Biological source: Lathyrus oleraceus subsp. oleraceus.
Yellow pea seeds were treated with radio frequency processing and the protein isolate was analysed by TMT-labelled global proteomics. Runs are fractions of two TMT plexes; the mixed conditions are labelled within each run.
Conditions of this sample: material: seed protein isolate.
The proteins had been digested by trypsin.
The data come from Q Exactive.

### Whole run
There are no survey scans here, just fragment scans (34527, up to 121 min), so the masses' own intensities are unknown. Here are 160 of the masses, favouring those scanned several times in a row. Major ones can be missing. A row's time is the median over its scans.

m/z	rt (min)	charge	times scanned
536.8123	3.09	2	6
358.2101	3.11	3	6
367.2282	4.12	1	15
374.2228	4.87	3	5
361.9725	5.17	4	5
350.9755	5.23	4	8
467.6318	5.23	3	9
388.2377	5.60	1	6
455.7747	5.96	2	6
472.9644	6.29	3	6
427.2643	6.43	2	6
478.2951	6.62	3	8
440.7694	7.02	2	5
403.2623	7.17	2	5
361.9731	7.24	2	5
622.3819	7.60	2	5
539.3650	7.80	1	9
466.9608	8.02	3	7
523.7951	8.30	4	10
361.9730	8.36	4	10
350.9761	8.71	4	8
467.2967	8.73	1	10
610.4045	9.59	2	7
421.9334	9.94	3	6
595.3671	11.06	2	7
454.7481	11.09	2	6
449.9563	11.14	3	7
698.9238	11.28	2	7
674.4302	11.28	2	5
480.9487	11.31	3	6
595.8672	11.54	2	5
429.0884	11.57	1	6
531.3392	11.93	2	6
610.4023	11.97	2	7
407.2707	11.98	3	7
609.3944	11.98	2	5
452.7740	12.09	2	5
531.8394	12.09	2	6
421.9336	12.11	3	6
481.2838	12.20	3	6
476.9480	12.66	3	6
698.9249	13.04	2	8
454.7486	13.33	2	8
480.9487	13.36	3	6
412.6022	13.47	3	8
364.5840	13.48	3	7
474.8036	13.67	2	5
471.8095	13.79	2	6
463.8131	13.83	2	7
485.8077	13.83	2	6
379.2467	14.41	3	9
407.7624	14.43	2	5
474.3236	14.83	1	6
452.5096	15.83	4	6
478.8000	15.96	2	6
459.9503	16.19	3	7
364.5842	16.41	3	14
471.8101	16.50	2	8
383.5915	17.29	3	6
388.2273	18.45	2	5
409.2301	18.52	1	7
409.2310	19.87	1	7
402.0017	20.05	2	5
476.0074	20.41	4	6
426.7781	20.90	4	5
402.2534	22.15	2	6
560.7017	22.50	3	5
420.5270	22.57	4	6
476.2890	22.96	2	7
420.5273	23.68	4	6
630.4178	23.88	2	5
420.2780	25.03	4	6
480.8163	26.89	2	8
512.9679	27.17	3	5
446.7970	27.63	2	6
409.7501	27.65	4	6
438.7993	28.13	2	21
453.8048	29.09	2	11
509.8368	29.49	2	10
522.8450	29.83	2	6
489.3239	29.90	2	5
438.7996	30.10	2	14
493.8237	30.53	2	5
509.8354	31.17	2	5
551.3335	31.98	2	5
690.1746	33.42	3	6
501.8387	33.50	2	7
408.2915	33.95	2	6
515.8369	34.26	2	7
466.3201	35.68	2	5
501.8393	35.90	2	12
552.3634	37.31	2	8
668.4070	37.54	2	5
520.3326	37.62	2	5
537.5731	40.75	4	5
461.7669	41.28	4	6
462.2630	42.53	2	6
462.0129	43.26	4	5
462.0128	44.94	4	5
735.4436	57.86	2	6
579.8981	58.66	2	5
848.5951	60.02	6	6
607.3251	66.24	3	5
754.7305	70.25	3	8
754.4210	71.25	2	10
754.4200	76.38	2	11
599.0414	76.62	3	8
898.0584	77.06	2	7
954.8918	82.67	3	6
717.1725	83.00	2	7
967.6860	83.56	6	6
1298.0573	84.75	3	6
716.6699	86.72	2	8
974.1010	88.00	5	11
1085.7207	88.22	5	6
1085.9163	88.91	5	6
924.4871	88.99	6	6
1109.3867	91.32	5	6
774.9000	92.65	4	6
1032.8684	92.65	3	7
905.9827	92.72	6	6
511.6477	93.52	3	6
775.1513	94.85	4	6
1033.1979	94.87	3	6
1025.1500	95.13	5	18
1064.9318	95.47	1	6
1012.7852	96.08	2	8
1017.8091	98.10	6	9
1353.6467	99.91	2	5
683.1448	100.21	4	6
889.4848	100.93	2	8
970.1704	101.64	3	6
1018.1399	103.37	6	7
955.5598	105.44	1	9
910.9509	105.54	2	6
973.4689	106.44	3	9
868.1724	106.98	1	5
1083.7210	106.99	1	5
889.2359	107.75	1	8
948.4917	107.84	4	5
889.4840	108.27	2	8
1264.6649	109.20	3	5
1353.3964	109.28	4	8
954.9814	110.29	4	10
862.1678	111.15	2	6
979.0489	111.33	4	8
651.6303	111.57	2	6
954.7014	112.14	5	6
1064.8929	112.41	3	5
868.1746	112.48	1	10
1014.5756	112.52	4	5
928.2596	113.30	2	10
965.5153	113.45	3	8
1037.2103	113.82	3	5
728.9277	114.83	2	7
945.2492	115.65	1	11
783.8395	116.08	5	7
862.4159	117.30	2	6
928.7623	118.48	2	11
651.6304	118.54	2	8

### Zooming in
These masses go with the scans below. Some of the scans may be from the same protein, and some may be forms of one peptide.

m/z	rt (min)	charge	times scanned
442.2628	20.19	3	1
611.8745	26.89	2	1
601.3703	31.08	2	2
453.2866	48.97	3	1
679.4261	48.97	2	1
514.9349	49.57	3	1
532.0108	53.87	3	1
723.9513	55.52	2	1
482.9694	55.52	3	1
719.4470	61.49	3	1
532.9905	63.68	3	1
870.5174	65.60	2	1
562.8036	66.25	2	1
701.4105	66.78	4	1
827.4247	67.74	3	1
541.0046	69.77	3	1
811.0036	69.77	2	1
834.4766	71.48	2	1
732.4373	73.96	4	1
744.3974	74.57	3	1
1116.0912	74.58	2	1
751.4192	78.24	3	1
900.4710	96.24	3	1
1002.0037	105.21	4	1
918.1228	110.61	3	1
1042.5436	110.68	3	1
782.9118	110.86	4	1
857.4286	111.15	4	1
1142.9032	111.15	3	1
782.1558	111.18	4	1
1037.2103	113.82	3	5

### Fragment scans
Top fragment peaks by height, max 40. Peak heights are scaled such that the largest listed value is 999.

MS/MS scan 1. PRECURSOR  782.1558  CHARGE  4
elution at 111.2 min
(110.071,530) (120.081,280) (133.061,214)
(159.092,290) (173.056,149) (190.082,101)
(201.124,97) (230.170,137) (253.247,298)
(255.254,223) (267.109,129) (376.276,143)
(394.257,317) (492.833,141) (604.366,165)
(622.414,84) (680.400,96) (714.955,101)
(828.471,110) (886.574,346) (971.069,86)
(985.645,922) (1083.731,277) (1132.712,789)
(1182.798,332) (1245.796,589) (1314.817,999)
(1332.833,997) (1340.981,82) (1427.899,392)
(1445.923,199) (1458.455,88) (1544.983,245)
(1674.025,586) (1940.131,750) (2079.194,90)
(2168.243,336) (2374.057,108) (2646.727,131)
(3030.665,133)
Best hit: [+229.1629]-K[+229.1629]AEVVFLSIVEHEVEFWNM[+15.9949]SSGN
Estimated confidence: 0.99
Source protein: aminopyrimidine aminohydrolase (KIW84_040874, A0A9D4X6M2)
Labelled peaks: b8-H2O+ 1314.82; b8+ 1332.83; b5+ 985.65; b6+ 1132.71; b13+ 1940.13; b7+ 1245.80; b11+ 1674.03; immonium H 110.07; b9-H2O+ 1427.90; b4+ 886.57; b15+ 2168.24; b3++ 394.26; immonium W 159.09; immonium F 120.08; b10+ 1544.98; y1+ 133.06; b9+ 1445.92; b12+++ 604.37; y2-NH3+ 173.06; tag ion 230.17; int. EH 267.11; y2+ 190.08; b9-NH3++ 714.96; int. LS 201.12; b14+++ 680.40

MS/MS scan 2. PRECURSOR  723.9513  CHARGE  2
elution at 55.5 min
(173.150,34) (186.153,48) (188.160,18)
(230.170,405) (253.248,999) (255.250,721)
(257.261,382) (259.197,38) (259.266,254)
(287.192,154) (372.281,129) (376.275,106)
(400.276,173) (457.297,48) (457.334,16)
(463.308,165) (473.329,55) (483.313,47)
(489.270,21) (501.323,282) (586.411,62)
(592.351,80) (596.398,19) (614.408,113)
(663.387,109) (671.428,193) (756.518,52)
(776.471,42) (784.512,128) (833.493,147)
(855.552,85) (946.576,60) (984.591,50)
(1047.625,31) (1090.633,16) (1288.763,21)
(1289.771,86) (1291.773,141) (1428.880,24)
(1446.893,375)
Best hit: [+229.1629]-GLTIGLAESK[+229.1629]
Estimated confidence: 0.99
Source protein: Uncharacterized protein (KIW84_036123, A0A9D4Y434)
Labelled peaks: tag ion 230.17; precursor+ 1446.89; b3+ 501.32; b5+ 671.43; b2+ 400.28; y2+ 463.31; b1+ 287.19; y6+ 833.49; a2+ 372.28; b6+ 784.51; b4+ 614.41; y4+ 663.39; y1+ 376.28; b7+ 855.55; y3+ 592.35; a4+ 586.41; y7+ 946.58; a3+ 473.33; a6+ 756.52; b8+ 984.59; b3-H2O+ 483.31; y5+ 776.47; a1+ 259.20; y8+ 1047.63; b4-H2O+ 596.40

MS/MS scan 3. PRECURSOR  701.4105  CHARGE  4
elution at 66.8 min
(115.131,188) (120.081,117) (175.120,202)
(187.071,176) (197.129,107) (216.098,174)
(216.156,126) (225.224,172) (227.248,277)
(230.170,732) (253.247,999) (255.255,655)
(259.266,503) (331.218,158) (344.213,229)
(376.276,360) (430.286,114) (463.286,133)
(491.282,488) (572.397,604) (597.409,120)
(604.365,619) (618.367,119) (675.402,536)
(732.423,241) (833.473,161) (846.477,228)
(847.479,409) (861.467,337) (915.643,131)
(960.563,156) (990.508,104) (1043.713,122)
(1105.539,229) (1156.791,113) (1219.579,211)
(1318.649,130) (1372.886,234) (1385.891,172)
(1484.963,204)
Best hit: [+229.1629]-NFLAGEEDNVISQVQK[+229.1629]PVK[+229.1629]
Estimated confidence: 0.75
Labelled peaks: tag ion 230.17; b3+ 604.37; y3+ 572.40; b4+ 675.40; b2+ 491.28; y1+ 376.28; b6+ 861.47; b5+ 732.42; b1+ 344.21; b8+ 1105.54; b9+ 1219.58; y9+ 1484.96; int. GE 187.07; int. SQ 216.10; a6+ 833.47; a2+ 463.29; b10+ 1318.65; immonium F 120.08; y6+ 1156.79; int. PV 197.13; b7+ 990.51

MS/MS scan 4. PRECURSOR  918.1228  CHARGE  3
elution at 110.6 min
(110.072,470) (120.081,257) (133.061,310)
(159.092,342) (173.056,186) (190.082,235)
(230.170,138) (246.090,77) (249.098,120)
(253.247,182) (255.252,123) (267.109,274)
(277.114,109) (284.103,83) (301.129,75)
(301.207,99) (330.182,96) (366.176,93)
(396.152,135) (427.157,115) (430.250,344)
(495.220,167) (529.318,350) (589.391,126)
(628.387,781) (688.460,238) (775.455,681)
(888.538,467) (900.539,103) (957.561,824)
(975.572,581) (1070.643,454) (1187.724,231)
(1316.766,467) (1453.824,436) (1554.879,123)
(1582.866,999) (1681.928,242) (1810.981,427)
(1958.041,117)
Best hit: [+229.1629]-AEVVFLSIVEHEVEFWNMSSGN
Estimated confidence: 0.99
Source protein: aminopyrimidine aminohydrolase (KIW84_040874, A0A9D4X6M2)
Labelled peaks: b12+ 1582.87; b7-H2O+ 957.56; b4+ 628.39; b5+ 775.46; b7+ 975.57; immonium H 110.07; b10+ 1316.77; b6+ 888.54; b8-H2O+ 1070.64; b11+ 1453.82; b14+ 1810.98; b3+ 529.32; b2+ 430.25; immonium W 159.09; y1+ 133.06; int. EH 267.11; immonium F 120.08; b13+ 1681.93; y2+ 190.08; b9+ 1187.72; y2-NH3+ 173.06; int. VEHE 495.22; tag ion 230.17; int. EHE 396.15; a12+ 1554.88; int. EH-H2O 249.10; b15+ 1958.04; y3+ 277.11; b1+ 301.21; int. VEH 366.18; int. NM 246.09; int. WN 301.13

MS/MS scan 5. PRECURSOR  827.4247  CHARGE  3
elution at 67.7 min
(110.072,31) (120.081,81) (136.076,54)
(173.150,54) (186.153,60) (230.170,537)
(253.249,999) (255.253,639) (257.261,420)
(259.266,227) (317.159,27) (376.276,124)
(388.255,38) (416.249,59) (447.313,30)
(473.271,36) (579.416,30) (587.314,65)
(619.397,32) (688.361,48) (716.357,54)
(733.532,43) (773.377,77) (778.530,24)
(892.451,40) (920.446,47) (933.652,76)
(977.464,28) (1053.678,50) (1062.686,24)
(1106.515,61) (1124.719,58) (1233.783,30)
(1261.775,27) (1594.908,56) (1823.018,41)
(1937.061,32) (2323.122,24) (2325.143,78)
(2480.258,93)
Best hit: [+229.1629]-WGNEGFGEYC[+45.9877]ESLK[+229.1629]K[+229.1629]
Estimated confidence: 0.90
Source protein: aminopyrimidine aminohydrolase (KIW84_040874, A0A9D4X6M2)
Labelled peaks: tag ion 230.17; y1+ 376.28; precursor+ 2480.26; immonium F 120.08; b5+ 773.38; y4+ 933.65; b3+ 587.31; b8+ 1106.52; b1+ 416.25; b4+ 716.36; immonium Y 136.08; a4+ 688.36; b6+ 920.45; y2+ 733.53; a6+ 892.45; a1+ 388.26; b2+ 473.27; b7+ 977.46; y5+ 1062.69

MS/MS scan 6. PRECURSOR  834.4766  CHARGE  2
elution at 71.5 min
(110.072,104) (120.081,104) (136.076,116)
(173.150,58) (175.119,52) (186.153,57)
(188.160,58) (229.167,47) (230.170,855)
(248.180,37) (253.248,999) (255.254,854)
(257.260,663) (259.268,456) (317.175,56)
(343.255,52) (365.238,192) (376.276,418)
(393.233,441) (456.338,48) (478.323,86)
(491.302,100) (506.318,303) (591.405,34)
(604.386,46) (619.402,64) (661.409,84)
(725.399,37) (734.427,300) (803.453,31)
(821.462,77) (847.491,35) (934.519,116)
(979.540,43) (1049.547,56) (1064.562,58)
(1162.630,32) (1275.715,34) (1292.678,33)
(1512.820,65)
Best hit: [+229.1629]-YLIDSWGIDK[+229.1629]
Estimated confidence: 0.99
Source protein: Sulfite reductase [ferredoxin], chloroplastic (SIR, Q75NZ0)
Labelled peaks: tag ion 230.17; b1+ 393.23; y1+ 376.28; b2+ 506.32; b4+ 734.43; a1+ 365.24; y6+ 934.52; immonium Y 136.08; y2+ 491.30; a2+ 478.32; y4+ 661.41; b5+ 821.46; b3+ 619.40; b7+ 1064.56; y7+ 1049.55; y3+ 604.39; y5+ 847.49; a3+ 591.41; y9+ 1275.72; b9+ 1292.68; y8+ 1162.63; b5-H2O+ 803.45

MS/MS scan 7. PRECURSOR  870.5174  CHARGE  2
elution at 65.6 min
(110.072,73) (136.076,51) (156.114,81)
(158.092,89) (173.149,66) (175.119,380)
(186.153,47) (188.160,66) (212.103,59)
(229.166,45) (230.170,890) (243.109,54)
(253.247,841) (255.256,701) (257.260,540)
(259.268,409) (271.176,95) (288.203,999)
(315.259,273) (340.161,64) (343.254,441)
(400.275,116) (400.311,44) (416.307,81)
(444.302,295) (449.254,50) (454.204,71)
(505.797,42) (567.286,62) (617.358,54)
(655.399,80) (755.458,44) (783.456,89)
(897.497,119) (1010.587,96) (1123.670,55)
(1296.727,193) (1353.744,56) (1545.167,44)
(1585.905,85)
Best hit: [+229.1629]-LTPNQNLILTDIR
Estimated confidence: 0.90
Close rivals: [+229.1629]-LTPNQNIILTDIR, probability 0.05
Source protein: Sulfite reductase [ferredoxin], chloroplastic (SIR, Q75NZ0)
Labelled peaks, assuming the first: y2+ 288.20; tag ion 230.17; b1+ 343.25; y1+ 175.12; b2+ 444.30; a1+ 315.26; y11+ 1296.73; b6+ 897.50; b7+ 1010.59; y2-NH3+ 271.18; y1-NH3+ 158.09; b5+ 783.46; a2+ 416.31; b4+ 655.40; int. PNQN 454.20; int. PNQ 340.16; int. PNQNL 567.29; int. PN 212.10; b8+ 1123.67; int. NQ 243.11; y5+ 617.36; a5+ 755.46

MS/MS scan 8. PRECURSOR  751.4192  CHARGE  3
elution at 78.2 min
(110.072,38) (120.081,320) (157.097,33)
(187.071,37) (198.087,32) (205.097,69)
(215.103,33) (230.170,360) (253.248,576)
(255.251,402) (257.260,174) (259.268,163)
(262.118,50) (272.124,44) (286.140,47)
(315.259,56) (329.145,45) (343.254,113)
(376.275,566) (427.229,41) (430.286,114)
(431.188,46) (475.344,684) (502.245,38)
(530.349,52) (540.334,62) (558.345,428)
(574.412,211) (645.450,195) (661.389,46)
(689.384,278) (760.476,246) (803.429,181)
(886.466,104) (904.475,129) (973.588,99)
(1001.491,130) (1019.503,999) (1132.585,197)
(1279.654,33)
Best hit: [+229.1629]-LSQMNTDLFGGVDAVVK[+229.1629]
Estimated confidence: 0.99
Source protein: Coatomer subunit alpha (KIW84_064712, A0A9D4WCI4)
Labelled peaks: b7+ 1019.50; y2+ 475.34; y1+ 376.28; b3+ 558.35; tag ion 230.17; immonium F 120.08; b4+ 689.38; y5+ 760.48; y3+ 574.41; b8+ 1132.59; y4+ 645.45; b5+ 803.43; b7-H2O+ 1001.49; b6+ 904.48; b2+ 430.29; b1+ 343.25; b6-H2O+ 886.47; y8+ 973.59; int. FG 205.10; b3-H2O+ 540.33; a1+ 315.26; a3+ 530.35; int. FGG 262.12; int. VDA 286.14; a4+ 661.39; int. GGVD 329.15; int. GVD 272.12; int. DA 187.07; int. VD 215.10; int. GV 157.10; b9+ 1279.65

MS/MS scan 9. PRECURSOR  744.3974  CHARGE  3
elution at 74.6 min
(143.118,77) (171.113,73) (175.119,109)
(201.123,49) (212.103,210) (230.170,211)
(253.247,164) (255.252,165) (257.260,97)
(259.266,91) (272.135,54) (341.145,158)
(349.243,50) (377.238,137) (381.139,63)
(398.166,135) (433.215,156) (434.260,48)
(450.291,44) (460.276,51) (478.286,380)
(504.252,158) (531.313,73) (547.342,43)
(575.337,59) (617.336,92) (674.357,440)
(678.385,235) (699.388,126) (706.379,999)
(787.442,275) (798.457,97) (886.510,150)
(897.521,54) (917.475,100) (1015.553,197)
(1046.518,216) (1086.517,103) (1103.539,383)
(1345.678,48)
Best hit: [+229.1629]-FTPMPNEGIEVIGLAGSNR
Estimated confidence: 0.99
Source protein: Uncharacterized protein (KIW84_036123, A0A9D4Y434)
Labelled peaks: b4+ 706.38; y7+ 674.36; b8+ 1103.54; b2+ 478.29; y8+ 787.44; a4+ 678.39; b7+ 1046.52; tag ion 230.17; int. PN 212.10; y10+ 1015.55; y5+ 504.25; int. PNE 341.15; y4+ 433.22; y9+ 886.51; b1+ 377.24; int. PNEG 398.17; y1+ 175.12; b8-NH3+ 1086.52; b6+ 917.48; y6+ 617.34; int. GI-CO 143.12; int. GI 171.11; b3+ 575.34; y2-NH3+ 272.14; b2-H2O+ 460.28; a1+ 349.24; a2+ 450.29; a3+ 547.34

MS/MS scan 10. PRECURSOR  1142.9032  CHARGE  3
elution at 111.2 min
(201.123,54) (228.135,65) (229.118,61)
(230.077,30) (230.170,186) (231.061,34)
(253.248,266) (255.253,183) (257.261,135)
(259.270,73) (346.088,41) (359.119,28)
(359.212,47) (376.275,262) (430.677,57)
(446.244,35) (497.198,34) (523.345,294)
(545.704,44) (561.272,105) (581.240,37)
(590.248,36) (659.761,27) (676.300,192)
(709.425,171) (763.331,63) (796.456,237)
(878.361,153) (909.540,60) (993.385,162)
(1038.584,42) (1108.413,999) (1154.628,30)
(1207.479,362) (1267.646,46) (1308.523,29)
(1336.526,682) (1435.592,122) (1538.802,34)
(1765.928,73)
Best hit: [+229.1629]-ESDDSDDDVEVILGGIASLNDELSWFK[+229.1629]
Estimated confidence: 0.99
Source protein: aminopyrimidine aminohydrolase (KIW84_040874, A0A9D4X6M2)
Labelled peaks: b8+ 1108.41; b10+ 1336.53; b9+ 1207.48; y2+ 523.35; y1+ 376.28; y4+ 796.46; b4+ 676.30; tag ion 230.17; y3+ 709.43; b7+ 993.39; b6+ 878.36; b11+ 1435.59; b3+ 561.27; y14+ 1765.93; int. LN 228.14; b5+ 763.33; int. VE 229.12; y5+ 909.54; int. SL 201.12; b1+ 359.21; y8+ 1267.65; y6+ 1038.58; int. DDD 346.09; b2+ 446.24; y11+ 1538.80; int. DD 231.06; int. ND 230.08; a10+ 1308.52; int. NDE 359.12

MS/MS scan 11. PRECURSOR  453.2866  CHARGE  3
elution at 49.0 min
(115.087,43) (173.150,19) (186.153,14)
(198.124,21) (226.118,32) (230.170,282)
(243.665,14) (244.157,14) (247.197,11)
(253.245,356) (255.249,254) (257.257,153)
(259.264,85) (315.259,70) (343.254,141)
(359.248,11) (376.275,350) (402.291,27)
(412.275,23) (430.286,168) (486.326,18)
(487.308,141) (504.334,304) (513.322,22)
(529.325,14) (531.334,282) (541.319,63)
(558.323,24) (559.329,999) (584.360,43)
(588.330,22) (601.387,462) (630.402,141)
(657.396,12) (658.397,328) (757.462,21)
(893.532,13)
Best hit: [+229.1629]-LSEVVPQK[+229.1629]
Estimated confidence: 0.99
Source protein: aminopyrimidine aminohydrolase (KIW84_040874, A0A9D4X6M2)
Labelled peaks: b3+ 559.33; y3+ 601.39; y1+ 376.28; b4+ 658.40; y2+ 504.33; a3+ 531.33; tag ion 230.17; b2+ 430.29; b1+ 343.25; a4+ 630.40; y2-NH3+ 487.31; a1+ 315.26; b3-H2O+ 541.32; y3-NH3+ 584.36; int. PQ 226.12; a2+ 402.29; b2-H2O+ 412.28; b5+ 757.46; int. PQ-CO 198.12; y2-H2O+ 486.33; y2-NH3++ 244.16; y1-NH3+ 359.25

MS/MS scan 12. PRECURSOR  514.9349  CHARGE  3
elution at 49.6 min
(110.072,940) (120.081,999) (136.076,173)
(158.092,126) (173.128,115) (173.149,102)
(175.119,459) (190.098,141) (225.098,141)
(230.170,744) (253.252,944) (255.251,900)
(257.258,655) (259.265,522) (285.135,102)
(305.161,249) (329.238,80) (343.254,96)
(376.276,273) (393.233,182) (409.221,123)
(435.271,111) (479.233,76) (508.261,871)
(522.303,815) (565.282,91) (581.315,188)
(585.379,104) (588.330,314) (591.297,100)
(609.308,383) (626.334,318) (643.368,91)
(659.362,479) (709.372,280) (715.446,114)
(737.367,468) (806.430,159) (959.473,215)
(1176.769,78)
Best hit: [+229.1629]-YDTQFHSLFR
Estimated confidence: 0.99
Source protein: Phospholipase D (KIW84_058313, A0A9D4X3I6)
Labelled peaks: immonium F 120.08; immonium H 110.07; b2+ 508.26; y4+ 522.30; tag ion 230.17; y5+ 659.36; b4+ 737.37; y1+ 175.12; b3+ 609.31; a4+ 709.37; y2-NH3+ 305.16; a3+ 581.32; b1+ 393.23; immonium Y 136.08; y6+ 806.43; int. HS 225.10; y1-NH3+ 158.09; y3+ 435.27; int. FH 285.14; b3-H2O+ 591.30

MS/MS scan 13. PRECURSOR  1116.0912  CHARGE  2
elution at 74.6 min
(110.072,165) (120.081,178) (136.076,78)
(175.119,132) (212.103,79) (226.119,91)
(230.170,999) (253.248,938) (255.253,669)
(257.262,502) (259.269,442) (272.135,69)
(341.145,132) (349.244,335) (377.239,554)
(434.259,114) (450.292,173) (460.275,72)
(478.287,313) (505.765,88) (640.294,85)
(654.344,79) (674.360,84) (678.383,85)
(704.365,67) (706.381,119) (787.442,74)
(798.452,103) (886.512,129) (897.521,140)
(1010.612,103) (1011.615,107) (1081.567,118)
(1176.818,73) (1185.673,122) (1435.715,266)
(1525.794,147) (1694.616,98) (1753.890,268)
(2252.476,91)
Same neutral mass as scan 9, at another charge and at about the same time. The peaks in common include that scan's b1+, b2+, b4+, y1+, y7+, y8+ and y9+.
Best hit: [+229.1629]-FTPMPNEGIEVIGLAGSNR
Estimated confidence: 0.90
Source protein: Uncharacterized protein (KIW84_036123, A0A9D4Y434)
Labelled peaks: tag ion 230.17; b1+ 377.24; a1+ 349.24; b2+ 478.29; y17+ 1753.89; immonium F 120.08; a2+ 450.29; y15+ 1525.79; y1+ 175.12; int. PNE 341.15; y9+ 886.51; b4+ 706.38; int. PNEGIE 640.29; a4+ 678.38; y7+ 674.36; y8+ 787.44; b2-H2O+ 460.28; y2-NH3+ 272.14

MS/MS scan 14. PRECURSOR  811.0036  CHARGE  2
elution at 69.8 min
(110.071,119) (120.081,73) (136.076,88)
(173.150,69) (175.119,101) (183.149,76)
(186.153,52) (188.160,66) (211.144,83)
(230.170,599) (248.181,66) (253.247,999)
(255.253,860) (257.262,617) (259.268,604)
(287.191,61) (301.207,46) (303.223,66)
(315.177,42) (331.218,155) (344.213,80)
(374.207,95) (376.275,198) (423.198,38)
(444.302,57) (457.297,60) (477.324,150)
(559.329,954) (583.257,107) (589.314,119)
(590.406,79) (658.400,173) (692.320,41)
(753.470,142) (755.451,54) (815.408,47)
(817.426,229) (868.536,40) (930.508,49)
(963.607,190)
Best hit: [+229.1629]-TLDVPIYITK[+229.1629]
Estimated confidence: 0.99
Source protein: Coatomer subunit alpha (KIW84_064712, A0A9D4WCI4)
Labelled peaks: b3+ 559.33; tag ion 230.17; y1+ 376.28; y6+ 963.61; b4+ 658.40; b1+ 331.22; y2+ 477.32; y4+ 753.47; int. PIY 374.21; immonium Y 136.08; y3+ 590.41; a1+ 303.22; b2+ 444.30; b5+ 755.45; b6+ 868.54

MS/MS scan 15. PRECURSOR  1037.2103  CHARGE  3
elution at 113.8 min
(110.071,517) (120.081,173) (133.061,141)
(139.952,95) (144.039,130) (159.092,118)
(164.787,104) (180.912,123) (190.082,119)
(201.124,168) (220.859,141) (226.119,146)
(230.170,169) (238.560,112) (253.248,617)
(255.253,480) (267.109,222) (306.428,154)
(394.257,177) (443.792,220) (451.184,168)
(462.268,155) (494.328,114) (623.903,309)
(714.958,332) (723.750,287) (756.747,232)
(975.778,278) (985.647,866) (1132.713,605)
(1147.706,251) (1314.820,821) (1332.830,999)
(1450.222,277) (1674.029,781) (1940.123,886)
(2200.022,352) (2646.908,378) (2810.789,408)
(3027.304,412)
Against scan 1, this peptide measures about 15.99 Da lighter. Shared peaks include scan 1's b3++, b5+, b6+, b8+, b11+, b13+, y1+ and y2+.
Best hit: [+229.1629]-K[+229.1629]AEVVFLSIVEHEVEFWNMSSGN
Estimated confidence: 0.90
Source protein: aminopyrimidine aminohydrolase (KIW84_040874, A0A9D4X6M2)
Labelled peaks: b8+ 1332.83; b13+ 1940.12; b5+ 985.65; b8-H2O+ 1314.82; b11+ 1674.03; b6+ 1132.71; immonium H 110.07; int. EH 267.11; b4++ 443.79; b3++ 394.26; immonium F 120.08; tag ion 230.17; int. LS 201.12; y1+ 133.06; y2+ 190.08; immonium W 159.09

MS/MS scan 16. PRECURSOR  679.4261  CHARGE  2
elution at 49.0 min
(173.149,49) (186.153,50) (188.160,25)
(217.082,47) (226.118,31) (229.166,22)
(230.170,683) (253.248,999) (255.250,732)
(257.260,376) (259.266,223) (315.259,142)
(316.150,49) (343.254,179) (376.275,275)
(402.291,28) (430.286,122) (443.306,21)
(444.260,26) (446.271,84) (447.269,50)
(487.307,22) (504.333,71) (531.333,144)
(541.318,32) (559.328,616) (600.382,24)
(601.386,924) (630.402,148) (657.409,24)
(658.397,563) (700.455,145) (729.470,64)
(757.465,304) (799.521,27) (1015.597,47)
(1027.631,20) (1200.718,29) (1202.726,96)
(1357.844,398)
Same neutral mass as scan 11, in a different charge state and at about the same time. The peaks in common include that scan's b1+, b2+, b3+, b4+, b5+, y1+, y2+ and y3+.
Best hit: [+229.1629]-LSEVVPQK[+229.1629]
Estimated confidence: 0.99
Source protein: aminopyrimidine aminohydrolase (KIW84_040874, A0A9D4X6M2)
Labelled peaks: y3+ 601.39; tag ion 230.17; b3+ 559.33; b4+ 658.40; precursor+ 1357.84; b5+ 757.47; y1+ 376.28; b1+ 343.25; a4+ 630.40; y4+ 700.46; a3+ 531.33; a1+ 315.26; b2+ 430.29; y2+ 504.33; a5+ 729.47; int. SEV 316.15; y7+ 1015.60; int. SE 217.08; b3-H2O+ 541.32; int. PQ 226.12; a2+ 402.29; y5+ 799.52; y2-NH3+ 487.31

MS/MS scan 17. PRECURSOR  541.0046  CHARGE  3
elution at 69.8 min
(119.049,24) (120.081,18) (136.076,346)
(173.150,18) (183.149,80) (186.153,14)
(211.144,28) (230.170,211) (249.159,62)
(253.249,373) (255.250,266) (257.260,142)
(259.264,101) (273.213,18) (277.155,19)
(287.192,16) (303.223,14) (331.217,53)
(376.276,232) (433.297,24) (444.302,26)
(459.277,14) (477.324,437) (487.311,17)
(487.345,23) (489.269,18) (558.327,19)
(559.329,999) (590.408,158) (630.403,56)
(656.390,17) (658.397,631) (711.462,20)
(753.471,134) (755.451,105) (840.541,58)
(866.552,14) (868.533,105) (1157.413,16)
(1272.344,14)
Same neutral mass as scan 14, in a different charge state and at about the same time. The peaks in common include scan 14's b3+, b4+, b5+, b6+, y1+, y2+, y3+ and y4+.
Best hit: [+229.1629]-TLDVPIYITK[+229.1629]
Estimated confidence: 0.99
Source protein: Coatomer subunit alpha (KIW84_064712, A0A9D4WCI4)
Labelled peaks: b3+ 559.33; b4+ 658.40; y2+ 477.32; immonium Y 136.08; y1+ 376.28; tag ion 230.17; y3+ 590.41; y4+ 753.47; b6+ 868.53; b5+ 755.45; int. PI-CO 183.15; int. IY-CO 249.16; a6+ 840.54; a4+ 630.40; b1+ 331.22; int. PI 211.14; b2+ 444.30; int. IY 277.16; y3-NH3++ 287.19; a1+ 303.22; y5+ 866.55

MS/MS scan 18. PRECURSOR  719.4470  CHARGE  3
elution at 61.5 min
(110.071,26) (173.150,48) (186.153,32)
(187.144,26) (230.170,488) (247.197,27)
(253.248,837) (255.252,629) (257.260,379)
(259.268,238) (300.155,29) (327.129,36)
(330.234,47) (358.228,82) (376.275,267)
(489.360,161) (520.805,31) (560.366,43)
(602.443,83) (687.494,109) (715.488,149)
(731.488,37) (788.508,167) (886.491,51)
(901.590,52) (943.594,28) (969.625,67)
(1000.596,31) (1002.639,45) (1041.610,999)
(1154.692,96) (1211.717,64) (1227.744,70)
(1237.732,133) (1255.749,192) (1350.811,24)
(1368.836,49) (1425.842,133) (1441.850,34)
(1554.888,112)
Best hit: [+229.1629]-QK[+229.1629]PGGDITLGELLK[+229.1629]
Estimated confidence: 0.99
Source protein: Phospholipase D (KIW84_058313, A0A9D4X3I6)
Labelled peaks: b6+ 1041.61; tag ion 230.17; y1+ 376.28; b8+ 1255.75; y5+ 788.51; y2+ 489.36; b2+ 715.49; b8-H2O+ 1237.73; b10+ 1425.84; b11+ 1554.89; a2+ 687.49; b7+ 1154.69; y3+ 602.44; b1+ 358.23; a8+ 1227.74; y6+ 901.59; b9+ 1368.84; a1+ 330.23; y7+ 1002.64; y4+ 731.49; int. PGGD 327.13; y12+ 1441.85; int. LGE 300.16; b9-H2O+ 1350.81

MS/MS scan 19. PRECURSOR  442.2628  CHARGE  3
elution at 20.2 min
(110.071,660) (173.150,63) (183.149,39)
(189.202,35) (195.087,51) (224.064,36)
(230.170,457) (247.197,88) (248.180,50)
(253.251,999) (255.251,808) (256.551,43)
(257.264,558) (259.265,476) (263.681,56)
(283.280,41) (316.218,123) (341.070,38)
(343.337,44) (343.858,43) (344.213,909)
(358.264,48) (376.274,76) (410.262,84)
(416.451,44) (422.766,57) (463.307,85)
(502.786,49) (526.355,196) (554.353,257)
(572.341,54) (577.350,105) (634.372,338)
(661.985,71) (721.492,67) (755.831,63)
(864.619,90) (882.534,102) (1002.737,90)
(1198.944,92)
Best hit: [+229.1629]-NPIHGNSK[+229.1629]
Estimated confidence: 0.99
Source protein: Phospholipase D (KIW84_058313, A0A9D4X3I6)
Labelled peaks: b1+ 344.21; immonium H 110.07; tag ion 230.17; y4+ 634.37; b3+ 554.35; a3+ 526.36; a1+ 316.22; y3+ 577.35; y2+ 463.31; y1+ 376.27; y1-H2O+ 358.26

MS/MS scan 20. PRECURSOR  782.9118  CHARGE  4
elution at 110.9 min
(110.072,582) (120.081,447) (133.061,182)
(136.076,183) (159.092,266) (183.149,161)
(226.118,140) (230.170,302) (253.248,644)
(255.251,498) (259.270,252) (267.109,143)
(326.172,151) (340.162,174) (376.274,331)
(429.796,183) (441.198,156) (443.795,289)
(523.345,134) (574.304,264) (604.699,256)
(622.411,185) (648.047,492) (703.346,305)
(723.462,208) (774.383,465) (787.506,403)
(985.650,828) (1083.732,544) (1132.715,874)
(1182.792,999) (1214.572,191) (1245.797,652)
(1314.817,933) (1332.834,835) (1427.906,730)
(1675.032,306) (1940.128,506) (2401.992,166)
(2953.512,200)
Best hit: [+229.1629]-K[+229.1629]AEVVFLSIVEHEVEFWNM[+15.9949]SSGN with an M+3 precursor
Estimated confidence: 0.65
Close rivals: [+229.1629]-K[+229.1629]AEVVFLSIVEHEVEFW[+15.9949]NMSSGN with an M+3 precursor, probability 0.15; [+229.1629]-K[+229.1629]AEVVFLSIVEH[+15.9949]EVEFWNMSSGN with an M+3 precursor, probability 0.05
Source protein: aminopyrimidine aminohydrolase (KIW84_040874, A0A9D4X6M2)
Labelled peaks, assuming the first: b8-H2O+ 1314.82; b6+ 1132.72; b8+ 1332.83; b5+ 985.65; b9-H2O+ 1427.91; b7+ 1245.80; immonium H 110.07; b13+ 1940.13; immonium F 120.08; b3+ 787.51; tag ion 230.17; b4++ 443.80; immonium W 159.09; b9++ 723.46; y1+ 133.06; int. EH 267.11

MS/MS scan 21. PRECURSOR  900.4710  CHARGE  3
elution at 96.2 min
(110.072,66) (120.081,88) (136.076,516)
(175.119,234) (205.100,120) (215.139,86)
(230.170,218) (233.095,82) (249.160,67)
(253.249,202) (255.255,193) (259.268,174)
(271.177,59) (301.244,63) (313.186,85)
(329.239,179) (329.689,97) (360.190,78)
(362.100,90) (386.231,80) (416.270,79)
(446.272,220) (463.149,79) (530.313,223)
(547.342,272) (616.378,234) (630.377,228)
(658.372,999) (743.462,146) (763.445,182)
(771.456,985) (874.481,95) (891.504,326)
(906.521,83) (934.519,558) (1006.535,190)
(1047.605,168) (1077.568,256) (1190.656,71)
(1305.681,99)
Best hit: [+229.1629]-VSNQLYLTMDDLADQFGIGTLR
Estimated confidence: 0.99
Source protein: Sulfite reductase [ferredoxin], chloroplastic (SIR, Q75NZ0)
Labelled peaks: b4+ 658.37; b5+ 771.46; b6+ 934.52; immonium Y 136.08; y8+ 891.50; y10+ 1077.57; y1+ 175.12; y6+ 616.38; a4+ 630.38; b3+ 530.31; y4+ 446.27; tag ion 230.17; y9+ 1006.54; y7+ 763.45; b1+ 329.24; b7+ 1047.61; a5+ 743.46; int. TM-CO 205.10; y12+ 1305.68; y8-NH3+ 874.48; int. MDD 362.10; immonium F 120.08; int. LT 215.14; a6+ 906.52; int. TM 233.10; int. TMDD 463.15; b2+ 416.27; y11+ 1190.66; a1+ 301.24; y2-NH3+ 271.18

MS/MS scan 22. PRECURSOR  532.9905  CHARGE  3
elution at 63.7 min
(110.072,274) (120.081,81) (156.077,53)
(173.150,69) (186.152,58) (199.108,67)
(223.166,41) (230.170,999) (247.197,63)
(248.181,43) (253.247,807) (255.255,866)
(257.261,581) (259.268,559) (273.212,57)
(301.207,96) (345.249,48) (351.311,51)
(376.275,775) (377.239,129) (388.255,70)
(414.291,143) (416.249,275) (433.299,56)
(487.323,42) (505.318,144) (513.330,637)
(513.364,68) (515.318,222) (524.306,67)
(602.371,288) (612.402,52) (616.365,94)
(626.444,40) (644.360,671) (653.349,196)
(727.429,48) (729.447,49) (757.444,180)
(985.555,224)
Best hit: [+229.1629]-WVEILDVHK[+229.1629]
Estimated confidence: 0.99
Source protein: Phospholipase D (KIW84_058313, A0A9D4X3I6)
Labelled peaks: tag ion 230.17; y1+ 376.28; b3+ 644.36; y2+ 513.33; b1+ 416.25; immonium H 110.07; b6+ 985.56; b2+ 515.32; b4+ 757.44; a3+ 616.37; a1+ 388.26; y3+ 612.40; a4+ 729.45; y4+ 727.43; a2+ 487.32

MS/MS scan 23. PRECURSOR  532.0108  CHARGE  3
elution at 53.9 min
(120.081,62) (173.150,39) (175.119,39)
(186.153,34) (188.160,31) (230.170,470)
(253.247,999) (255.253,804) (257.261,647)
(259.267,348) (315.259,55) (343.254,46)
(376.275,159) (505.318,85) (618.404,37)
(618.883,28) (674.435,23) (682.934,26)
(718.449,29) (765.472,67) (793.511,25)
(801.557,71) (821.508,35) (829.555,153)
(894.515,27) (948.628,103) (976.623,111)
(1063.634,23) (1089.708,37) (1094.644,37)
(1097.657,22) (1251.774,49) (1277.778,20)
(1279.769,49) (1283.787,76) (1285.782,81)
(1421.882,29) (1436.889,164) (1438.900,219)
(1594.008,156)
Best hit: [+229.1629]-LK[+229.1629]EFIEK[+229.1629]
Estimated confidence: 0.99
Source protein: Sulfite reductase [ferredoxin], chloroplastic (SIR, Q75NZ0)
Labelled peaks: tag ion 230.17; y1+ 376.28; b3+ 829.56; b4+ 976.62; a4+ 948.63; y2+ 505.32; a3+ 801.56; y4+ 765.47; immonium F 120.08; a1+ 315.26; y6+ 1251.77; b1+ 343.25; y3+ 618.40; b5+ 1089.71; y5+ 894.52

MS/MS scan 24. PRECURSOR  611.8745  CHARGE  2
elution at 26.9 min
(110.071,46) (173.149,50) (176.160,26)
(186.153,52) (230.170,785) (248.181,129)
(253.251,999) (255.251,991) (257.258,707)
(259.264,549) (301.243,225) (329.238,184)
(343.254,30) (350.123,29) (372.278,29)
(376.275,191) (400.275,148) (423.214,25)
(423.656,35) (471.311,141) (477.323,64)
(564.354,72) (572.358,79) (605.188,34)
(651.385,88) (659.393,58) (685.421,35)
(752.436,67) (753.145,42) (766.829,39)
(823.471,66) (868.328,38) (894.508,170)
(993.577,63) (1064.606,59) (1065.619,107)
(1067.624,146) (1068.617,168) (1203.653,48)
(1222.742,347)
Best hit: [+229.1629]-VAATSSTK[+229.1629]
Estimated confidence: 0.99
Source protein: Enoyl reductase (ER) domain-containing protein (KIW84_034988, A0A9D4XZV7)
Labelled peaks: tag ion 230.17; precursor+ 1222.74; a1+ 301.24; y1+ 376.28; b1+ 329.24; y7+ 894.51; b2+ 400.28; b3+ 471.31; y4+ 651.39; b4+ 572.36; y3+ 564.35; y5+ 752.44; y6+ 823.47; y2+ 477.32; b5+ 659.39; a2+ 372.28

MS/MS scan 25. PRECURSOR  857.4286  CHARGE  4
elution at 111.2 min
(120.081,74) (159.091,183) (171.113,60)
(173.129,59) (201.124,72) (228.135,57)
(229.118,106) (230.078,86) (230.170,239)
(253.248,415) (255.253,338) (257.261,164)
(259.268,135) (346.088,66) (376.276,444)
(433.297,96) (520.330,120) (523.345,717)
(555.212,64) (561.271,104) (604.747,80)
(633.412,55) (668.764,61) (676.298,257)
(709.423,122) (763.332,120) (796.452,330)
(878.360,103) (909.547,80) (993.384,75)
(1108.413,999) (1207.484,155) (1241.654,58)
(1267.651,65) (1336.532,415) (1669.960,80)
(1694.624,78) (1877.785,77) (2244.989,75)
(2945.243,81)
Same neutral mass as scan 10, in a different charge state and at about the same time. Shared peaks include that scan's b9+, b10+, y1+, y2+, y3+, y4+, y5+ and y8+.
Best hit: [+229.1629]-ESDDSDDDVEVILGGIASLNDELSWFK[+229.1629]
Estimated confidence: 0.99
Source protein: aminopyrimidine aminohydrolase (KIW84_040874, A0A9D4X6M2)
Labelled peaks: b8+ 1108.41; y2+ 523.35; y1+ 376.28; b10+ 1336.53; y4+ 796.45; b4+ 676.30; tag ion 230.17; immonium W 159.09; b9+ 1207.48; y3+ 709.42; b5+ 763.33; int. VE 229.12; b3+ 561.27; b6+ 878.36; int. ND 230.08; y5+ 909.55; b7+ 993.38; immonium F 120.08; int. SL 201.12; int. DDD 346.09; y8+ 1267.65; int. LG 171.11; int. SL-CO 173.13; int. LN 228.14

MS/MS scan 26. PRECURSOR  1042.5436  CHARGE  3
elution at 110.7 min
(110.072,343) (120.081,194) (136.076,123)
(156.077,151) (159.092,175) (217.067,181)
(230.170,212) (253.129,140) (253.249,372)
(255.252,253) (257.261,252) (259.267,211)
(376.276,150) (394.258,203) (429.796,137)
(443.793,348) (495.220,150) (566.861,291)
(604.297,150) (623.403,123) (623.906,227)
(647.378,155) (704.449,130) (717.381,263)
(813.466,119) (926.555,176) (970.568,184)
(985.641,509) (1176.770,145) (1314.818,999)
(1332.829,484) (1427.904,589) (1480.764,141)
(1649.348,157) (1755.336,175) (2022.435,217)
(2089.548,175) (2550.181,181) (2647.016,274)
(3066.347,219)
Same neutral mass as scan 1, in a different charge state and at about the same time. Recurring here: scan 1's b3++, b5+ and b8+.
Best hit: [+229.1629]-K[+229.1629]AEVVFLSIVEHEVEFWNM[+15.9949]SSGN
Estimated confidence: 0.90
Source protein: aminopyrimidine aminohydrolase (KIW84_040874, A0A9D4X6M2)
Labelled peaks: b8-H2O+ 1314.82; b9-H2O+ 1427.90; b5+ 985.64; b8+ 1332.83; b4++ 443.79; immonium H 110.07; b6++ 566.86; tag ion 230.17; b3++ 394.26; immonium F 120.08; b13++ 970.57; immonium W 159.09; int. VEHE 495.22; b7++ 623.40

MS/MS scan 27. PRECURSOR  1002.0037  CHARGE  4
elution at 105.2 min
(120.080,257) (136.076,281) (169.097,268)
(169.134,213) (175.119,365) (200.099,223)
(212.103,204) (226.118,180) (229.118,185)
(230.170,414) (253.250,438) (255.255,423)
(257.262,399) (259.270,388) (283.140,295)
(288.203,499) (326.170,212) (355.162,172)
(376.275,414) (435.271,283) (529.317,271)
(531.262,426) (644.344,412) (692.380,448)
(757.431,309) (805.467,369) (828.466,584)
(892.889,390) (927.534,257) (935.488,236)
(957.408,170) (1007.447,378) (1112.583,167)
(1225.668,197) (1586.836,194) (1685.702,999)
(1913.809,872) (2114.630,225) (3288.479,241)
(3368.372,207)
Best hit: [+229.1629]-AC[+45.9877]K[+229.1629]ESDDSDDDVEVILGGIASLNDELSWFK[+229.1629] with an M+1 precursor
Estimated confidence: 0.55
Source protein: aminopyrimidine aminohydrolase (KIW84_040874, A0A9D4X6M2), if the peptide is right
Labelled peaks: b11+ 1685.70; b13+ 1913.81; tag ion 230.17; y1+ 376.28; b12++ 892.89; immonium F 120.08; b13++ 957.41

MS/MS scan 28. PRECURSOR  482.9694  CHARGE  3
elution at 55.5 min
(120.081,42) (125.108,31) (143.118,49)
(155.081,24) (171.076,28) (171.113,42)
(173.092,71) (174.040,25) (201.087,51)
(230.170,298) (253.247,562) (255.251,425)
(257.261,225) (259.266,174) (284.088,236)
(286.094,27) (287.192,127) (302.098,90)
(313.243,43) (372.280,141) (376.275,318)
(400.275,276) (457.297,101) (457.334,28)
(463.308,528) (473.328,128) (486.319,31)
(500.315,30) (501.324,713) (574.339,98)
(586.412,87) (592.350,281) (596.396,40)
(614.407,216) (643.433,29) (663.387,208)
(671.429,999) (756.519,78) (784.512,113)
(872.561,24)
Same neutral mass as scan 2, in a different charge state and at about the same time. Recurring here: that scan's b3+, b4+, b5+, b6+, y1+, y2+, y3+ and y4+.
Best hit: [+229.1629]-GLTIGLAESK[+229.1629]
Estimated confidence: 0.99
Source protein: Uncharacterized protein (KIW84_036123, A0A9D4Y434)
Labelled peaks: b5+ 671.43; b3+ 501.32; y2+ 463.31; y1+ 376.28; tag ion 230.17; y3+ 592.35; b2+ 400.28; b4+ 614.41; y4+ 663.39; a2+ 372.28; a3+ 473.33; b1+ 287.19; b6+ 784.51; y3-H2O+ 574.34; a4+ 586.41; a6+ 756.52; int. AE-CO 173.09; int. AE 201.09; int. IG-CO 143.12; int. IG 171.11; b4-H2O+ 596.40; a5+ 643.43

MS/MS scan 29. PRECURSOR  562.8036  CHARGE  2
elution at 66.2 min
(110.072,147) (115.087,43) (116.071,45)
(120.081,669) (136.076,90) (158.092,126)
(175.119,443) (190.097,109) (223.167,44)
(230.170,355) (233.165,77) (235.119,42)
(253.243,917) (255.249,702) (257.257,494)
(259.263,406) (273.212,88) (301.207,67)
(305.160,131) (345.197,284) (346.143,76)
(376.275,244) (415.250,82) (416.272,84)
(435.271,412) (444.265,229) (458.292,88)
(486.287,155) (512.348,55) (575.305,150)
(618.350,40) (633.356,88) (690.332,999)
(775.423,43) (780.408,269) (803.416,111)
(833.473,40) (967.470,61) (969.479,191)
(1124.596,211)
Best hit: [+229.1629]-DVMDLFR
Estimated confidence: 0.99
Source protein: Uncharacterized protein (KIW84_036123, A0A9D4Y434)
Labelled peaks: b4+ 690.33; immonium F 120.08; y1+ 175.12; y3+ 435.27; tag ion 230.17; b1+ 345.20; y6+ 780.41; b2+ 444.27; precursor+ 1124.60; b3+ 575.31; y2-NH3+ 305.16; y1-NH3+ 158.09; b5+ 803.42; a2+ 416.27; int. VMD 346.14; a5+ 775.42

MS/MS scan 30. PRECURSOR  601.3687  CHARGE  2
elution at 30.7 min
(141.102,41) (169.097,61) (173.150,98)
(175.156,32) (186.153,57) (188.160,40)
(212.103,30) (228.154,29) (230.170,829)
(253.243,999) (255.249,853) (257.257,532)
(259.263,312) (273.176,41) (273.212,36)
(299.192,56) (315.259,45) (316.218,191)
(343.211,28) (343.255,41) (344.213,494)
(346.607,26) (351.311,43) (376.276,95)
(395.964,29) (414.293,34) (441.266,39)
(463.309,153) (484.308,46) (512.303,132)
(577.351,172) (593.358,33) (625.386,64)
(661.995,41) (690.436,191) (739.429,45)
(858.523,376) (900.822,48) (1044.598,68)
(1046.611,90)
Best hit: [+229.1629]-NPALNSK[+229.1629]
Estimated confidence: 0.99
Source protein: 4-hydroxy-tetrahydrodipicolinate synthase (KIW84_033796, A0A9D4Y2C1)
Labelled peaks: tag ion 230.17; b1+ 344.21; y6+ 858.52; a1+ 316.22; y4+ 690.44; y3+ 577.35; y2+ 463.31; b3+ 512.30; y1+ 376.28; b4+ 625.39; a3+ 484.31; b5+ 739.43; b2+ 441.27

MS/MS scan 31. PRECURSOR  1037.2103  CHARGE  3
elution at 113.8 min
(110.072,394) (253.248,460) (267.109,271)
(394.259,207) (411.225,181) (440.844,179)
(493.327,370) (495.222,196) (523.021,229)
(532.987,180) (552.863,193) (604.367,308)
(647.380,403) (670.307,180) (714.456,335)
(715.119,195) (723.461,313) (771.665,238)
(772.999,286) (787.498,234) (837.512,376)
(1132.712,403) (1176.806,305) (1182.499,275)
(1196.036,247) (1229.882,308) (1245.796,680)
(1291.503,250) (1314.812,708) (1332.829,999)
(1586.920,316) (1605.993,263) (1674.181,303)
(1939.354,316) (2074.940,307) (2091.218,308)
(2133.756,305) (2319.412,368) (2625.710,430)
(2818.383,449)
The same precursor as scan 15 and at about the same time. Shared peaks include scan 15's b3++, b6+ and b8+.
Best hit: [+229.1629]-K[+229.1629]AEVVFLSIVEHEVEFWNMSSGN
Estimated confidence: 0.90
Source protein: aminopyrimidine aminohydrolase (KIW84_040874, A0A9D4X6M2)
Labelled peaks: b8+ 1332.83; b8-H2O+ 1314.81; b7+ 1245.80; b6+ 1132.71; immonium H 110.07; b11++ 837.51; b5++ 493.33; b9-H2O++ 714.46; b9++ 723.46; b10++ 773.00; b3++ 394.26; int. VEHE 495.22

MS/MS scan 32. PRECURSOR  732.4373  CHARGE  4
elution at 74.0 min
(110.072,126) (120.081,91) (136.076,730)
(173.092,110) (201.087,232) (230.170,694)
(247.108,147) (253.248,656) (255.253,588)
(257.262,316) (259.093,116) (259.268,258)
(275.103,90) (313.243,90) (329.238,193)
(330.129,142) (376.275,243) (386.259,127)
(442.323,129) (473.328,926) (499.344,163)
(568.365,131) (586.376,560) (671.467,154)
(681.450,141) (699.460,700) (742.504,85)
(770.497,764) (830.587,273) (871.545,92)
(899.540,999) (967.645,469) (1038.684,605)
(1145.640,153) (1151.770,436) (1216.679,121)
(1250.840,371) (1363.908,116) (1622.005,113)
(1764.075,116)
Best hit: [+229.1629]-VIGSLAEYTAAEEIVLAHK[+229.1629]PK[+229.1629]
Estimated confidence: 0.99
Source protein: Enoyl reductase (ER) domain-containing protein (KIW84_034988, A0A9D4XZV7)
Labelled peaks: b7+ 899.54; y2+ 473.33; b6+ 770.50; immonium Y 136.08; b5+ 699.46; tag ion 230.17; y5+ 1038.68; b4+ 586.38; y4+ 967.65; y6+ 1151.77; y7+ 1250.84; y3+ 830.59; y1+ 376.28; int. AE 201.09; b1+ 329.24; b3+ 499.34; a5+ 671.47; b9-H2O+ 1145.64; int. AEE 330.13; b5-H2O+ 681.45; b4-H2O+ 568.37; b2+ 442.32; immonium H 110.07; b10-H2O+ 1216.68; int. EE 259.09; y12+ 1764.08; y8+ 1363.91; y10+ 1622.01; int. TA 173.09; a7+ 871.55; a6+ 742.50

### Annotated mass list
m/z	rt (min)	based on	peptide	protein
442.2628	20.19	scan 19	[+229.1629]-NPIHGNSK[+229.1629]	Phospholipase D (A0A9D4X3I6)
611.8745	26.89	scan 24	[+229.1629]-VAATSSTK[+229.1629]	Enoyl reductase (ER) domain-containing protein (A0A9D4XZV7)
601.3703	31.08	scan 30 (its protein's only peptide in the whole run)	[+229.1629]-NPALNSK[+229.1629]	4-hydroxy-tetrahydrodipicolinate synthase (A0A9D4Y2C1) (rests on one peptide)
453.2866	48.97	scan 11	[+229.1629]-LSEVVPQK[+229.1629]	aminopyrimidine aminohydrolase (A0A9D4X6M2)
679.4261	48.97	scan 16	[+229.1629]-LSEVVPQK[+229.1629]	aminopyrimidine aminohydrolase (A0A9D4X6M2)
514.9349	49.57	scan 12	[+229.1629]-YDTQFHSLFR	Phospholipase D (A0A9D4X3I6)
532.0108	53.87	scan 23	[+229.1629]-LK[+229.1629]EFIEK[+229.1629]	SIR
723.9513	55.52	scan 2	[+229.1629]-GLTIGLAESK[+229.1629]	Uncharacterized protein (A0A9D4Y434)
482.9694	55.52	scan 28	[+229.1629]-GLTIGLAESK[+229.1629]	Uncharacterized protein (A0A9D4Y434)
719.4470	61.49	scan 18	[+229.1629]-QK[+229.1629]PGGDITLGELLK[+229.1629]	Phospholipase D (A0A9D4X3I6)
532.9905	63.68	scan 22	[+229.1629]-WVEILDVHK[+229.1629]	Phospholipase D (A0A9D4X3I6)
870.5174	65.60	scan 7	[+229.1629]-LTPNQNLILTDIR	SIR
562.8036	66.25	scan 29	[+229.1629]-DVMDLFR	Uncharacterized protein (A0A9D4Y434)
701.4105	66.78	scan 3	[+229.1629]-NFLAGEEDNVISQVQK[+229.1629]PVK[+229.1629] (uncertain)	-
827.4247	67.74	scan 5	[+229.1629]-WGNEGFGEYC[+45.9877]ESLK[+229.1629]K[+229.1629]	aminopyrimidine aminohydrolase (A0A9D4X6M2)
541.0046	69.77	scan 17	[+229.1629]-TLDVPIYITK[+229.1629]	Coatomer subunit alpha (A0A9D4WCI4)
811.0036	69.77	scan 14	[+229.1629]-TLDVPIYITK[+229.1629]	Coatomer subunit alpha (A0A9D4WCI4)
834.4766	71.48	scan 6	[+229.1629]-YLIDSWGIDK[+229.1629]	SIR
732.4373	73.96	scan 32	[+229.1629]-VIGSLAEYTAAEEIVLAHK[+229.1629]PK[+229.1629]	Enoyl reductase (ER) domain-containing protein (A0A9D4XZV7)
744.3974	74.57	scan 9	[+229.1629]-FTPMPNEGIEVIGLAGSNR	Uncharacterized protein (A0A9D4Y434)
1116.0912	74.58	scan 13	[+229.1629]-FTPMPNEGIEVIGLAGSNR	Uncharacterized protein (A0A9D4Y434)
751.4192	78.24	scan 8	[+229.1629]-LSQMNTDLFGGVDAVVK[+229.1629]	Coatomer subunit alpha (A0A9D4WCI4)
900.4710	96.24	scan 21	[+229.1629]-VSNQLYLTMDDLADQFGIGTLR	SIR
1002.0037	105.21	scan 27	[+229.1629]-AC[+45.9877]K[+229.1629]ESDDSDDDVEVILGGIASLNDELSWFK[+229.1629] with an M+1 precursor (uncertain)	aminopyrimidine aminohydrolase (A0A9D4X6M2), if the peptide is right
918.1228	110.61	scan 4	[+229.1629]-AEVVFLSIVEHEVEFWNMSSGN	aminopyrimidine aminohydrolase (A0A9D4X6M2)
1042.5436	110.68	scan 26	[+229.1629]-K[+229.1629]AEVVFLSIVEHEVEFWNM[+15.9949]SSGN	aminopyrimidine aminohydrolase (A0A9D4X6M2)
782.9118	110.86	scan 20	[+229.1629]-K[+229.1629]AEVVFLSIVEHEVEFWNM[+15.9949]SSGN with an M+3 precursor (site uncertain)	aminopyrimidine aminohydrolase (A0A9D4X6M2)
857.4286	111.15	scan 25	[+229.1629]-ESDDSDDDVEVILGGIASLNDELSWFK[+229.1629]	aminopyrimidine aminohydrolase (A0A9D4X6M2)
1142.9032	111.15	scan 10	[+229.1629]-ESDDSDDDVEVILGGIASLNDELSWFK[+229.1629]	aminopyrimidine aminohydrolase (A0A9D4X6M2)
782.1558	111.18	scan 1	[+229.1629]-K[+229.1629]AEVVFLSIVEHEVEFWNM[+15.9949]SSGN	aminopyrimidine aminohydrolase (A0A9D4X6M2)
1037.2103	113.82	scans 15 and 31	[+229.1629]-K[+229.1629]AEVVFLSIVEHEVEFWNMSSGN	aminopyrimidine aminohydrolase (A0A9D4X6M2)

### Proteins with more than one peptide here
- Scans 1, 4, 5, 10, 11, 15, 16, 20, 25, 26 and 31: 5 peptides of aminopyrimidine aminohydrolase (KIW84_040874, A0A9D4X6M2). These scans cover residues 71-97, 107-114, 172-186 and 202-224 of its 224 residues. Scan 27 may belong here too.
- Scans 2, 9, 13, 28 and 29: 3 peptides of Uncharacterized protein (KIW84_036123, A0A9D4Y434). These scans cover residues 389-407, 431-440 and 455-461 of its 471 residues.
- Scans 6, 7, 21 and 23: 4 peptides of Sulfite reductase [ferredoxin], chloroplastic (SIR, Q75NZ0). These scans cover residues 134-155, 372-381, 451-463 and 622-628 of its 685 residues.
- Scans 8, 14 and 17: 2 peptides of Coatomer subunit alpha (KIW84_064712, A0A9D4WCI4). These scans cover residues 181-197 and 564-573 of its 1218 residues.
- Scans 12, 18, 19 and 22: 4 peptides of Phospholipase D (KIW84_058313, A0A9D4X3I6). These scans cover residues 124-140, 245-258 and 366-375 of its 812 residues.
- Scans 24 and 32: 2 peptides of Enoyl reductase (ER) domain-containing protein (KIW84_034988, A0A9D4XZV7). These scans cover residues 109-129 and 187-194 of its 317 residues.